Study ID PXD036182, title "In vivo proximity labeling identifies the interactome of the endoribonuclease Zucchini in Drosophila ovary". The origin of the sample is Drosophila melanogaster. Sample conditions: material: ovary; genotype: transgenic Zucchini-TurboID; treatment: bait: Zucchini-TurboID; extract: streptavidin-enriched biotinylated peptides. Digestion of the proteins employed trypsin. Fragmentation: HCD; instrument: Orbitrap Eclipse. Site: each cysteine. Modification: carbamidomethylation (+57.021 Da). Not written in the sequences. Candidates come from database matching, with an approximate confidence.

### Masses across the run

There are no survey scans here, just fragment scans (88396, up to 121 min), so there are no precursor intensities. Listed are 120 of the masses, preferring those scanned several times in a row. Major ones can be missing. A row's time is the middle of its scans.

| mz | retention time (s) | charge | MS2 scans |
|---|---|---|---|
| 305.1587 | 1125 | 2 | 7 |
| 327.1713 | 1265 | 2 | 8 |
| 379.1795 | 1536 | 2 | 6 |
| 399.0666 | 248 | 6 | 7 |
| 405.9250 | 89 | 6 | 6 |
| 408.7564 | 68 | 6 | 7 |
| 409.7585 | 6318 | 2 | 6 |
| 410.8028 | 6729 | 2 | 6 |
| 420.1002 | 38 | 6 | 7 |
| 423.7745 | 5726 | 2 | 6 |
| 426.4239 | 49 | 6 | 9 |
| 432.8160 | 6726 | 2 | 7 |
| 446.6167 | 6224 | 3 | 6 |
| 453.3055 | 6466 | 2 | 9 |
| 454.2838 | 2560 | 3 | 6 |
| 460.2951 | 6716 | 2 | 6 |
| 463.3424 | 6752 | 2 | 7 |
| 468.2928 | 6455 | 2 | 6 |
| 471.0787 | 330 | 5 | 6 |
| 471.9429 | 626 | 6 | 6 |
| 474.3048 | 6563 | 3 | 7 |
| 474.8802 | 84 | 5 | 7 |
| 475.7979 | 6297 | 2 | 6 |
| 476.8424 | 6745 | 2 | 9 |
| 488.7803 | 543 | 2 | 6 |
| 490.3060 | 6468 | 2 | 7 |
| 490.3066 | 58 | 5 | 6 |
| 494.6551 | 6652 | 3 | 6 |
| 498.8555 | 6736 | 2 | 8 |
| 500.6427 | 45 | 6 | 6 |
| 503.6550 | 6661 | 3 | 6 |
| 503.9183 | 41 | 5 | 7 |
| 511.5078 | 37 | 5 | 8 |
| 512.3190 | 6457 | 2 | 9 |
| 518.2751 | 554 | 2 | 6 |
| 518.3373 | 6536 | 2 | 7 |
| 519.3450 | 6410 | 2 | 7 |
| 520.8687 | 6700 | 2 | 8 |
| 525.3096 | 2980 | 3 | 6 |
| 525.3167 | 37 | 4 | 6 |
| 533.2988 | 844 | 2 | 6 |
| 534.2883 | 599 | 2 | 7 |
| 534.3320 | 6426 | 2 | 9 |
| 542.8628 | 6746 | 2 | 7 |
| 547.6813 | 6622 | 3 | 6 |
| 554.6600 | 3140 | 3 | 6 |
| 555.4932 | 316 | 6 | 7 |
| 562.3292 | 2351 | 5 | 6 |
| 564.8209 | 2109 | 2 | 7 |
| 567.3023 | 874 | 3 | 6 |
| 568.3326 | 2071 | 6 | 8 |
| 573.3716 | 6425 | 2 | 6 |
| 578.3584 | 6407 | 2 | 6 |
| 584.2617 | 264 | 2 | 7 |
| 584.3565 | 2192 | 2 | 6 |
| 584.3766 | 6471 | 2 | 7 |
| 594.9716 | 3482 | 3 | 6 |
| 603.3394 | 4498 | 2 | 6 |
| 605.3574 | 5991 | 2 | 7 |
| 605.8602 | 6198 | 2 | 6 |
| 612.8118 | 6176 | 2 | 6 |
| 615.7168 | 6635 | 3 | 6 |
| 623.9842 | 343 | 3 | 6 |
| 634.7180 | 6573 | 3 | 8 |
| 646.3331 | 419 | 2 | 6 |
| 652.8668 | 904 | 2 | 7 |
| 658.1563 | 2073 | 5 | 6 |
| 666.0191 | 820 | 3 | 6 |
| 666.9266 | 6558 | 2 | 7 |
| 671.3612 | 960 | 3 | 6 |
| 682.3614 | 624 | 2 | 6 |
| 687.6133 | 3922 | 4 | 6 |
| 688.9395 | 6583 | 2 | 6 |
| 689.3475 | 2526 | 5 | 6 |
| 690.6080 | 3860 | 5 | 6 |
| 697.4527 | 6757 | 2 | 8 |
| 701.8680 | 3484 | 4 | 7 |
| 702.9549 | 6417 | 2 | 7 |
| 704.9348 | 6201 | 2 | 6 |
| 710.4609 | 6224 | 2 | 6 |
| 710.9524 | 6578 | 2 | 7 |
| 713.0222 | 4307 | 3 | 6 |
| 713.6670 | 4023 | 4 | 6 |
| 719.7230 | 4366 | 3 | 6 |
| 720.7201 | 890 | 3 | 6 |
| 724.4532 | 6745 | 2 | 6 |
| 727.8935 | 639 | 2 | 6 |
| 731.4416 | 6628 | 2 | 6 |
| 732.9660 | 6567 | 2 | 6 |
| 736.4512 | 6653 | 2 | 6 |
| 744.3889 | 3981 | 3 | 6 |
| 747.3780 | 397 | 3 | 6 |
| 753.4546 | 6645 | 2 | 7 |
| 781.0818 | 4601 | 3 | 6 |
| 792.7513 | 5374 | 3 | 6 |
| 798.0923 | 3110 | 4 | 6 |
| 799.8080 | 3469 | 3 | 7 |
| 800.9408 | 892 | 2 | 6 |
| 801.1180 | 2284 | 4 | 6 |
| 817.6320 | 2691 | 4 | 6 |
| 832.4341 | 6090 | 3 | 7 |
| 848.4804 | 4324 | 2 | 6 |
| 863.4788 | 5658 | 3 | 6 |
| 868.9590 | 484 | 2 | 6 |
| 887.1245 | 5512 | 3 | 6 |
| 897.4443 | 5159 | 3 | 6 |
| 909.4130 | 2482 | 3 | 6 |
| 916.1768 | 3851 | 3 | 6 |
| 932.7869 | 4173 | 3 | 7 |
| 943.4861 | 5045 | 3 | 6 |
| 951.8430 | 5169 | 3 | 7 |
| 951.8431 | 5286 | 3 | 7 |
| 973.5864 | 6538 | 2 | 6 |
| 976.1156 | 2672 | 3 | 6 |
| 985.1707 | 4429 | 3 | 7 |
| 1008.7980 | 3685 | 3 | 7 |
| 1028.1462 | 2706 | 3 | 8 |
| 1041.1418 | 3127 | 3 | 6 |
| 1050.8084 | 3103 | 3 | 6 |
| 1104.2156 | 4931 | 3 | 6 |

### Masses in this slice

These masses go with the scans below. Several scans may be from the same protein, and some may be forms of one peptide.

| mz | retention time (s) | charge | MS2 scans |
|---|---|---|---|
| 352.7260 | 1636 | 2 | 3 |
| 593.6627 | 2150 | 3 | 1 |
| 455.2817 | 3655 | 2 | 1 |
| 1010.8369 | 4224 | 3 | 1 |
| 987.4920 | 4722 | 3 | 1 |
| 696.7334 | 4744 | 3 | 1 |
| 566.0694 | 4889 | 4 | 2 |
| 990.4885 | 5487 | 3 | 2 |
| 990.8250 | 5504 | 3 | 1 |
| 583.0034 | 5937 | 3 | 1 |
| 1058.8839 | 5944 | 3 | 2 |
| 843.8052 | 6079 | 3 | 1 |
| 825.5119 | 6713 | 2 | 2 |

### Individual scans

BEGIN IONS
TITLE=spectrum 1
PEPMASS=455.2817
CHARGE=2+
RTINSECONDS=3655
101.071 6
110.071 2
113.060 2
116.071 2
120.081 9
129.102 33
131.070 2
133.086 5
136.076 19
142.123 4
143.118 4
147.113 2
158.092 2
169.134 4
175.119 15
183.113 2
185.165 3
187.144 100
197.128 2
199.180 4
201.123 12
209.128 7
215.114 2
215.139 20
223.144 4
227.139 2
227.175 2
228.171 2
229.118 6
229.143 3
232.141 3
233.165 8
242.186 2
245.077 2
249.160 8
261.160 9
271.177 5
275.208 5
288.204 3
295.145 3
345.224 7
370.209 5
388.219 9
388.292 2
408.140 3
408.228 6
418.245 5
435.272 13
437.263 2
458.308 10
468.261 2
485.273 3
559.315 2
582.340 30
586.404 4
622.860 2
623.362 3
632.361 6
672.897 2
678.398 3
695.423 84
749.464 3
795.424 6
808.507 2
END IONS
Fragment matches:
120.081  Imm-F
158.092  y1-NH3
175.119  y1
187.144  a2
197.128  b2-H2O
199.180  IL-CO internal
215.139  b2
227.175  IL internal
233.165  LF-CO internal
261.160  LF internal
271.177  y2-NH3
288.204  y2
295.145  FF internal
408.228  LFF internal
418.245  y3-NH3
435.272  y3
582.340  y4
678.398  y5-NH3
695.423  y5
808.507  y6
Candidate sequences:
  TILFFIR, probability 99%
Source protein: GH12359p (Dmel\CG16953, Q9VDK9)
Further peaks fit a co-eluting peptide: STKAPVIDLVKFGYYKLLGR, charge 5, m/z 454.47; its peaks: y2 232.141, y3 345.224, b4 388.219, y4 458.308, b5 485.273, y5 586.404, y6 749.464

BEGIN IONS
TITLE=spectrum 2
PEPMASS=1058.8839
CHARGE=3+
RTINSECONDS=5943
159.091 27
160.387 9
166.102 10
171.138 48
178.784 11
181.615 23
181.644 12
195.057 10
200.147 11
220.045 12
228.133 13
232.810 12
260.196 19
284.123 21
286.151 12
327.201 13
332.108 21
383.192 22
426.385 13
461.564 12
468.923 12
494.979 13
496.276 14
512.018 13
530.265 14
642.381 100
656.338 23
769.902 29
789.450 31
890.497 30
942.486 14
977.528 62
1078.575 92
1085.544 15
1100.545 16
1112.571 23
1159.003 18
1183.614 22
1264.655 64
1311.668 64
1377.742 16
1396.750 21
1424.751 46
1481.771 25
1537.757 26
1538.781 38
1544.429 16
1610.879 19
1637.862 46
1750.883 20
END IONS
Fragment matches:
159.091  Imm-W
228.133  IGG internal
260.196  y2
284.123  PAD internal
327.201  IGGV internal
383.192  DIGP internal
496.276  PADVI internal
642.381  y6
656.338  b13^2
769.902  b16^2
789.450  y7
890.497  y8
977.528  y9
1078.575  y10
1112.571  b10
1183.614  b11
1264.655  y11
1311.668  b13
1377.742  y12
1396.750  a14
1424.751  b14
1481.771  b15
1537.757  y13
1637.862  b17
1750.883  y16
Candidate sequences:
  DDIGPLRTMIAGAIGGVCLWTSTFPADVIK, probability 99%
Source protein: FI24221p1 (CG1628-RB, X4Z298)

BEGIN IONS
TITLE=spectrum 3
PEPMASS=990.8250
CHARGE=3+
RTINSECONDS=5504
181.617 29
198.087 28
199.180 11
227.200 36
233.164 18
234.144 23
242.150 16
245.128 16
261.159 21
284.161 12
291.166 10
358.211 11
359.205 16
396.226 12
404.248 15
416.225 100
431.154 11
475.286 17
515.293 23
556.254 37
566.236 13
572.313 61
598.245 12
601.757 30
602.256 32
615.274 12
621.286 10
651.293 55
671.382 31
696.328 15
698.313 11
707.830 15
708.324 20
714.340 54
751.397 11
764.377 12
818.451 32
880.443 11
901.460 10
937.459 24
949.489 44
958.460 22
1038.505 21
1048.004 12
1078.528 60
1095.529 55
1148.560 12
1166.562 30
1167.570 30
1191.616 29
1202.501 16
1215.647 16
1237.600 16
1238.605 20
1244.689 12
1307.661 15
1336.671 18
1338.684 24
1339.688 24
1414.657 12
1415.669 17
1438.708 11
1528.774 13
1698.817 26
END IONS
Fragment matches:
358.211  PFI internal
359.205  y3
416.225  y4
515.293  y5
572.313  y6
598.245  b7-NH3
615.274  b7
671.382  y7
696.328  b8-H2O
714.340  b8
818.451  y8
949.489  y9
958.460  b10
1078.528  y10
1191.616  y11
1338.684  y12
1339.688  y12 iso1
1698.817  y16
Candidate sequences:
  ATAGEANVPFITVSGSEFLEMFVGVGPSR picked at isotope +1, probability 90%
Source protein: AFG3 like matrix AAA peptidase subunit 2, isoform A (Afg3l2, Q8T4G5)

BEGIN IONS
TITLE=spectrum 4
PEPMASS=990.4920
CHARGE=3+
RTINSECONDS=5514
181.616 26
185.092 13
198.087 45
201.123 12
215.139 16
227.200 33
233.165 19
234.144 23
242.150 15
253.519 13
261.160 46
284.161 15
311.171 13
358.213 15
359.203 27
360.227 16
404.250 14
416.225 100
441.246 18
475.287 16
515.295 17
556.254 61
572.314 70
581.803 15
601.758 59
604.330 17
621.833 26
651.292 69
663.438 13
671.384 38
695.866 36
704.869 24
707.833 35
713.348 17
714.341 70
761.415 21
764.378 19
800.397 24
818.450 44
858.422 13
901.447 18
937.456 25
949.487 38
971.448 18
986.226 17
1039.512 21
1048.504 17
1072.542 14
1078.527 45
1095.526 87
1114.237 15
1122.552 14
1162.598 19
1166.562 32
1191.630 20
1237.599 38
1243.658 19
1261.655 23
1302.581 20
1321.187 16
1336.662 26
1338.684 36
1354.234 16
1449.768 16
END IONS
Fragment matches:
311.171  NVP internal
358.213  PFI internal
359.203  y3
416.225  y4
515.295  y5
572.314  y6
671.384  y7
714.341  b8
818.450  y8
949.487  y9
1078.527  y10
1191.630  y11
1338.684  y12
Candidate sequences:
  ATAGEANVPFITVSGSEFLEMFVGVGPSR, probability 90%
Source protein: AFG3 like matrix AAA peptidase subunit 2, isoform A (Afg3l2, Q8T4G5)

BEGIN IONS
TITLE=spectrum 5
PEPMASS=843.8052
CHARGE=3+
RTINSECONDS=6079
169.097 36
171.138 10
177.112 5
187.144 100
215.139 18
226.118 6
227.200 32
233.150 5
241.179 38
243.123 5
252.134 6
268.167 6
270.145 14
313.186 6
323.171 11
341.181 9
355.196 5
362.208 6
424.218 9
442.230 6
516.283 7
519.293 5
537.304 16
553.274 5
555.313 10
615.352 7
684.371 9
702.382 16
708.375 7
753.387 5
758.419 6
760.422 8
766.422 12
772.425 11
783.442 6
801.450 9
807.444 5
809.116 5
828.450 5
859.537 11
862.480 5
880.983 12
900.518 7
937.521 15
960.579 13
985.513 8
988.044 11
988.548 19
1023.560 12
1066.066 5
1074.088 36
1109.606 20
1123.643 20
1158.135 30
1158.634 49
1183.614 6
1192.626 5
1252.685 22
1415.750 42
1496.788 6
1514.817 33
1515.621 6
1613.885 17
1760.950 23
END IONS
Fragment matches:
169.097  PA internal
187.144  a2
215.139  b2
233.150  y2
252.134  PAT-H2O internal
270.145  PAT internal
341.181  PATA internal
362.208  TLF internal
442.230  PATAT internal
537.304  b6-H2O
555.313  b6
708.375  y12^2
772.425  y21^3
807.444  y14^2
859.537  y8
880.983  y15^2
937.521  y16^2
960.579  y9
988.044  y17^2
988.548  y17^2 iso1
1023.560  y18^2
1074.088  y19^2
1109.606  y20^2
1123.643  y10
1158.135  y21^2
1158.634  y21^2 iso1
1252.685  y11
1415.750  y12
1496.788  y13-H2O
1514.817  y13
1613.885  y14
1760.950  y15
Candidate sequences:
  TIPATATLFVVYEYTKRALSATL, probability 99%
Source protein: FI24221p1 (CG1628-RB, X4Z298)

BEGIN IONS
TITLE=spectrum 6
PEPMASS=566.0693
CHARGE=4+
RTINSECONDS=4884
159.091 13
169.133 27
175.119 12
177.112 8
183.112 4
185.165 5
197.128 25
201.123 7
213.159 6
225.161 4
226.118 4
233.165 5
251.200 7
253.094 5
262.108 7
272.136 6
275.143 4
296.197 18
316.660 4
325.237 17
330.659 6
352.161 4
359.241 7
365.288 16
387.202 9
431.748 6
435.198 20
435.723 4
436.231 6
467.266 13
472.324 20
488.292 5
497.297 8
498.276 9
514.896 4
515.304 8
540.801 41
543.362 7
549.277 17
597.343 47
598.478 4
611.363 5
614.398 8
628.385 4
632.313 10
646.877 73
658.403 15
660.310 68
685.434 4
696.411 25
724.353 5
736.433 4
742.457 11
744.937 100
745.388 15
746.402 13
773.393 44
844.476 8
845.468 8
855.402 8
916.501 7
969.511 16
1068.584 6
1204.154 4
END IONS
Fragment matches:
169.133  PV-CO internal
175.119  y1
185.165  VL-CO internal
197.128  PV internal
213.159  VL internal
226.118  PQ internal
272.136  b2
296.197  PVV internal
330.659  b5^2
387.202  b6^2
431.748  y7^2
435.198  b3
435.723  b7^2
467.266  y8^2
497.297  y4-H2O
498.276  y4-NH3
515.304  y4
540.801  y9^2
597.343  y10^2
611.363  y5-NH3
628.385  y5
632.313  a5
646.877  y11^2
660.310  b5
696.411  y12^2
744.937  y13^2
773.393  b6
844.476  y7-H2O
845.468  y7-NH3
916.501  y8-NH3
969.511  b8
1068.584  b9
Candidate sequences:
  DRYPQLPVVLFASFLPRSR, probability 99%
Source protein: Guanine nucleotide-binding protein-like 1 (Ns4, Q9VIJ9)

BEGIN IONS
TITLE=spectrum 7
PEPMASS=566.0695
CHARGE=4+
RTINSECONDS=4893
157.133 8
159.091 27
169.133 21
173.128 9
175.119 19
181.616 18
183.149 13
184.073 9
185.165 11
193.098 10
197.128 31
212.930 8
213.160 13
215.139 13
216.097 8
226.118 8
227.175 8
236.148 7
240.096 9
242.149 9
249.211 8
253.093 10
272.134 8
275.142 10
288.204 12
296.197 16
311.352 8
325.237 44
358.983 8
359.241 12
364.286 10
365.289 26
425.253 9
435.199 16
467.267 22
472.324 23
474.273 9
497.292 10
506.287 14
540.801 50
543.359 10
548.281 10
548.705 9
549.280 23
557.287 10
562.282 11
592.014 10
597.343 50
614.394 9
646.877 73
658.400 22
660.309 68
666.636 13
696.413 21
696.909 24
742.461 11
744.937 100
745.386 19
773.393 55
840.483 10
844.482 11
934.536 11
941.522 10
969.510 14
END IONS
Same precursor as scan 6 and at about the same time. Recurring here: scan 6's b8, y1, y8^2, y9^2, y10^2, y11^2, y12^2 and y13^2.
Fragment matches:
169.133  PV-CO internal
175.119  y1
185.165  VL-CO internal
197.128  PV internal
213.160  VL internal
226.118  PQ internal
242.149  QL internal
272.134  b2
296.197  PVV internal
435.199  b3
467.267  y8^2
497.292  y4-H2O
540.801  y9^2
597.343  y10^2
646.877  y11^2
660.309  b5
696.413  y12^2
696.909  y12^2 iso1
744.937  y13^2
773.393  b6
844.482  y7-H2O
941.522  a8
969.510  b8
Candidate sequences:
  DRYPQLPVVLFASFLPRSR, probability 99%
Source protein: Guanine nucleotide-binding protein-like 1 (Ns4, Q9VIJ9)

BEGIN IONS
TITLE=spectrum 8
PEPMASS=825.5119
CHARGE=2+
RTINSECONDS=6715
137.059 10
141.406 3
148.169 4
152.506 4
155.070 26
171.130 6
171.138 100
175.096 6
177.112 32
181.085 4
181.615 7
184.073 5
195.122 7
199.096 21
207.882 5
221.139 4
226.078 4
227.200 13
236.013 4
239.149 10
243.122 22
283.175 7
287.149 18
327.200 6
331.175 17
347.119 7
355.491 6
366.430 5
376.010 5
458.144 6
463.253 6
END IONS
Fragment matches: no ion series assigned
Candidate sequences: unassigned

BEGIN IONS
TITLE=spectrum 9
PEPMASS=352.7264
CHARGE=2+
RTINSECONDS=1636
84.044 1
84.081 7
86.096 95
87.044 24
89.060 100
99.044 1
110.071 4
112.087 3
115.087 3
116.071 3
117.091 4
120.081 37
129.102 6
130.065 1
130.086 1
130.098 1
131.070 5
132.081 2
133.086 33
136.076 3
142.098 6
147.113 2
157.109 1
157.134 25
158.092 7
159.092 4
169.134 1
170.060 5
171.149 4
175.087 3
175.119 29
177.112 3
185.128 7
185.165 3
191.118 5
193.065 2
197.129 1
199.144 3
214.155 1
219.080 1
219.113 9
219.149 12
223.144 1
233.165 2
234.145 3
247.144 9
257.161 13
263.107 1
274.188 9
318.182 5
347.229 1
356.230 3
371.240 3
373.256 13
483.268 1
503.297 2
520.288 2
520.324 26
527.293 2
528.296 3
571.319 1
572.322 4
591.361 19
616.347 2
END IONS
Fragment matches: no ion series assigned
Candidate sequences: unidentified

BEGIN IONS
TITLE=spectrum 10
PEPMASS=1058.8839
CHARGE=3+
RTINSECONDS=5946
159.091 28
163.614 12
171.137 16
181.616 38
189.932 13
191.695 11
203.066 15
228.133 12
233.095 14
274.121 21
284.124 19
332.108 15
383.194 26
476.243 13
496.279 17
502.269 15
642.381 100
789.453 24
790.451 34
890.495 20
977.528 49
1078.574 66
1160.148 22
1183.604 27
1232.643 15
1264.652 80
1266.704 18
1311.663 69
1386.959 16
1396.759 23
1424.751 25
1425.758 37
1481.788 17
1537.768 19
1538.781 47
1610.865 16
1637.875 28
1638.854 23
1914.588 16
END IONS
The same precursor as scan 2 and at about the same time. Recurring here: scan 2's b17, y6, y7, y8, y9, y10, y11 and y13.
Fragment matches:
159.091  Imm-W
203.066  a2
228.133  IGG internal
233.095  TM internal
274.121  CL internal
284.124  PAD internal
383.194  DIGP internal
642.381  y6
789.453  y7
890.495  y8
977.528  y9
1078.574  y10
1183.604  b11
1264.652  y11
1311.663  b13
1396.759  a14
1424.751  b14
1425.758  b14 iso1
1537.768  y13
1538.781  b16
1637.875  b17
Candidate sequences:
  DDIGPLRTMIAGAIGGVCLWTSTFPADVIK, probability 90%
Source protein: FI24221p1 (CG1628-RB, X4Z298)

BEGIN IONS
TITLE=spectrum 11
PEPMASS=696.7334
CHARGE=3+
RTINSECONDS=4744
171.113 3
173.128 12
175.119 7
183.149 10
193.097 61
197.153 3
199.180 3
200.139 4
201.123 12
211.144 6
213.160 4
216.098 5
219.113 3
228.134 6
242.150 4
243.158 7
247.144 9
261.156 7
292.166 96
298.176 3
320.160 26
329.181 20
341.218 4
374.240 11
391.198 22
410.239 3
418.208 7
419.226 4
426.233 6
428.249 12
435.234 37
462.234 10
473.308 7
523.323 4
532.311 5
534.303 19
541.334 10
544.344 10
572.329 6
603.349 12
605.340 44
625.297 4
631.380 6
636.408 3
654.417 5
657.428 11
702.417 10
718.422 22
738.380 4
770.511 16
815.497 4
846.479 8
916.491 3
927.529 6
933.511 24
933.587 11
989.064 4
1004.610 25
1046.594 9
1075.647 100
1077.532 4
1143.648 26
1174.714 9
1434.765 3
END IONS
Fragment matches:
173.128  a2
175.119  y1
201.123  b2
298.176  PIS internal
329.181  b3
341.218  LQV internal
410.239  b4-H2O
418.208  y3-NH3
426.233  PISQ internal
428.249  b4
435.234  y3
523.323  b5-H2O
534.303  y4
541.334  b5
572.329  y10^2
605.340  y5
636.408  b6-H2O
654.417  b6
718.422  y6
846.479  y7
916.491  y8-NH3
927.529  b9-H2O
933.511  y8
1046.594  y9
1143.648  y10
1434.765  y13
Candidate sequences:
  SLQVLLGSFPISQLAVPYR, probability 99%
Source protein: Guanine nucleotide-binding protein-like 1 (Ns4, Q9VIJ9)

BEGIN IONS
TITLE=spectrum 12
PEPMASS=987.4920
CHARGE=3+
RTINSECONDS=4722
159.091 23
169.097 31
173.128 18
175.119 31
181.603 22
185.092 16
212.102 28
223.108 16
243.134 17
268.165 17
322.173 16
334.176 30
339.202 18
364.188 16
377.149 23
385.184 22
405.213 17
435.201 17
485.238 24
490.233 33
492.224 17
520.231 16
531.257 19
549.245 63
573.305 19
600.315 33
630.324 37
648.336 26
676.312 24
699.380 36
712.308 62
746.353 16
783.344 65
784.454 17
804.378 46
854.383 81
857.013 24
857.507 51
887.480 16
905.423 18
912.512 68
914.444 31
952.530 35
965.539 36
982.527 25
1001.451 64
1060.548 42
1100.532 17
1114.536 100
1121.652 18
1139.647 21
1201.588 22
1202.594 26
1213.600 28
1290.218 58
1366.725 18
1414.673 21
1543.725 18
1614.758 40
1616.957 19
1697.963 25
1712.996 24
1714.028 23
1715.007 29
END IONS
Fragment matches:
268.165  VPA internal
334.176  b3
405.213  b4
435.201  y3
492.224  y4
531.257  b6-H2O
549.245  y5
600.315  PAVFAN internal
630.324  b7-H2O
648.336  b7
712.308  y6
783.344  y7
854.383  y8
914.444  y17^2
1001.451  y9
1114.536  y10
1213.600  y11
1414.673  y13
1543.725  y14
1614.758  y15
Candidate sequences:
  GLYAGSVPAVFANVAENSVLFAAYGGCQK, probability 99%
Source protein: FI24221p1 (CG1628-RB, X4Z298)

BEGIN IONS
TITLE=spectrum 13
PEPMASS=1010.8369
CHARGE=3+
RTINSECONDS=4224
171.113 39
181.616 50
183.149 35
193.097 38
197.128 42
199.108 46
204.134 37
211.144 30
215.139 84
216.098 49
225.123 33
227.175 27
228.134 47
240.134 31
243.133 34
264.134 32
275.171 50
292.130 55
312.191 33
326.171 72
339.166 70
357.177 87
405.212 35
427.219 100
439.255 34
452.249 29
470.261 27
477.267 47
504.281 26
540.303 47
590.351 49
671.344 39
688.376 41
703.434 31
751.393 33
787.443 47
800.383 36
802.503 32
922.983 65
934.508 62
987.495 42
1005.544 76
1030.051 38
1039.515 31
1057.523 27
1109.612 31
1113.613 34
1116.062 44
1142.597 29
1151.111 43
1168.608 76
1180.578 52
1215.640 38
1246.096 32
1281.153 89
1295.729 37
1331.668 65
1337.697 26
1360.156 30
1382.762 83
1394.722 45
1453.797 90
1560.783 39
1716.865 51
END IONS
Fragment matches:
171.113  a2
199.108  b2
204.134  y2
216.098  ASG internal
275.171  y3
312.191  b3
326.171  PID internal
427.219  b4
439.255  PIDL internal
477.267  y5
540.303  b5
590.351  y6
671.344  b6
703.434  y7
800.383  b7
802.503  y8
987.495  y19^2
1039.515  b10-H2O
1057.523  b10
1116.062  y22^2
1180.578  y23^2
1246.096  y24^2
1295.729  y13
1360.156  y26^2
1382.762  y14
1453.797  y15
Candidate sequences:
  TPIDLMEGTVCCSIASGADHLVILTTAGK, probability 99%
Source protein: Regulator of chromosome condensation (Rcc1, P25171)

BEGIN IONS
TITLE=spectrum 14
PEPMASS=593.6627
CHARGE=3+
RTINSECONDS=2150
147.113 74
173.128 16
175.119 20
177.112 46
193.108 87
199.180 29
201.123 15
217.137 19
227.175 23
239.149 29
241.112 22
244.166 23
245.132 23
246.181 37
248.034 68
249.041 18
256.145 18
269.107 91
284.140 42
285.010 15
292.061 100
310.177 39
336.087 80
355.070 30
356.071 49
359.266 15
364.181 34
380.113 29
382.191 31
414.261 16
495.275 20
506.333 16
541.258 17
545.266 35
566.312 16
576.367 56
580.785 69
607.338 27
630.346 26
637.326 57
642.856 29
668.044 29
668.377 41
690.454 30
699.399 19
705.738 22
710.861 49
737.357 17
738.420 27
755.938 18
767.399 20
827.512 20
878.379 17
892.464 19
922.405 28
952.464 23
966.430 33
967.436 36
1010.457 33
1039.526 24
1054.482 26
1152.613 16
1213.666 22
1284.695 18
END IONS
Fragment matches:
147.113  y1
241.112  a2
246.181  y2
269.107  b2
359.266  y3
364.181  b3-H2O
382.191  b3
414.261  y7^2
495.275  b4
506.333  y4
545.266  b11^2
566.312  b5
580.785  b12^2
607.338  y12^2
637.326  b13^2
642.856  y13^2
690.454  y6
699.399  y14^2
710.861  b14^2
755.938  y15^2
827.512  y7
952.464  b10
1213.666  y12
1284.695  y13
Candidate sequences:
  HMLLASGGGQHAIFLVK, probability 99%
Source protein: Regulator of chromosome condensation (Rcc1, P25171)

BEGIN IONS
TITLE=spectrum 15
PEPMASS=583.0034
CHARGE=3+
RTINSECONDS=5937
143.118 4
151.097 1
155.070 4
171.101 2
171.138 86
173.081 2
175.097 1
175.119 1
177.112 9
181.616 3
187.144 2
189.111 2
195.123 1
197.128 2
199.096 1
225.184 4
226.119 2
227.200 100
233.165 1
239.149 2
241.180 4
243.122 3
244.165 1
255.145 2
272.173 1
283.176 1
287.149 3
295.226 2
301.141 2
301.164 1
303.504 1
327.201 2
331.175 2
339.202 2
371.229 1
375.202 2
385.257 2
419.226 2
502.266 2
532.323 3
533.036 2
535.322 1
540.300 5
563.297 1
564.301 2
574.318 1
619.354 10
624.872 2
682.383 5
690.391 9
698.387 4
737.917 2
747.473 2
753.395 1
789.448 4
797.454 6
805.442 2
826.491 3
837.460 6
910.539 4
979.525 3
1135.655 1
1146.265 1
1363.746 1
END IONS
Fragment matches:
175.119  y1
255.145  y2-NH3
272.173  y2
385.257  y3
502.266  b4
532.323  y4
619.354  y5
690.391  y6
698.387  b6
797.454  b7
837.460  y7
910.539  b8
Candidate sequences:
  YPQLPVVLFASFLPR, probability 90%
Source protein: Guanine nucleotide-binding protein-like 1 (Ns4, Q9VIJ9)

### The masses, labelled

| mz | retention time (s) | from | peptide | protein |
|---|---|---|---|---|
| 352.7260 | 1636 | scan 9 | not assigned | - |
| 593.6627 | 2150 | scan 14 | HMLLASGGGQHAIFLVK | Rcc1 |
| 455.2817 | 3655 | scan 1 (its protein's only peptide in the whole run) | TILFFIR | GH12359p (Q9VDK9) (rests on one peptide) |
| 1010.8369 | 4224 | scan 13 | TPIDLMEGTVCCSIASGADHLVILTTAGK | Rcc1 |
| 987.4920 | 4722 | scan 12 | GLYAGSVPAVFANVAENSVLFAAYGGCQK | FI24221p1 (X4Z298) |
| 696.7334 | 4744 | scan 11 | SLQVLLGSFPISQLAVPYR | Ns4 |
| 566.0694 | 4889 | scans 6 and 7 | DRYPQLPVVLFASFLPRSR | Ns4 |
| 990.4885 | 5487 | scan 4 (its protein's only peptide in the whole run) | ATAGEANVPFITVSGSEFLEMFVGVGPSR | Afg3l2 (rests on one peptide) |
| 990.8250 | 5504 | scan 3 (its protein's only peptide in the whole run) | ATAGEANVPFITVSGSEFLEMFVGVGPSR picked at isotope +1 | Afg3l2 (rests on one peptide) |
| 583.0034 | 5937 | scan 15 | YPQLPVVLFASFLPR | Ns4 |
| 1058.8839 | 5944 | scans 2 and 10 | DDIGPLRTMIAGAIGGVCLWTSTFPADVIK | FI24221p1 (X4Z298) |
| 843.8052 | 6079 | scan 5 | TIPATATLFVVYEYTKRALSATL | FI24221p1 (X4Z298) |
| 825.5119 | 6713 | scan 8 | not assigned | - |

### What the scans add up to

- Scans 2, 5, 10 and 12: 3 peptides of FI24221p1 (CG1628-RB, X4Z298). These scans cover residues 273-301, 419-448 and 487-509 of its 509 residues.
- Scans 6, 7, 11 and 15: 3 peptides of Guanine nucleotide-binding protein-like 1 (Ns4, Q9VIJ9). These scans cover residues 230-248 and 396-414 of its 575 residues.
- Scans 13 and 14: 2 peptides of Regulator of chromosome condensation (Rcc1, P25171). These scans cover residues 170-198 and 400-416 of its 547 residues.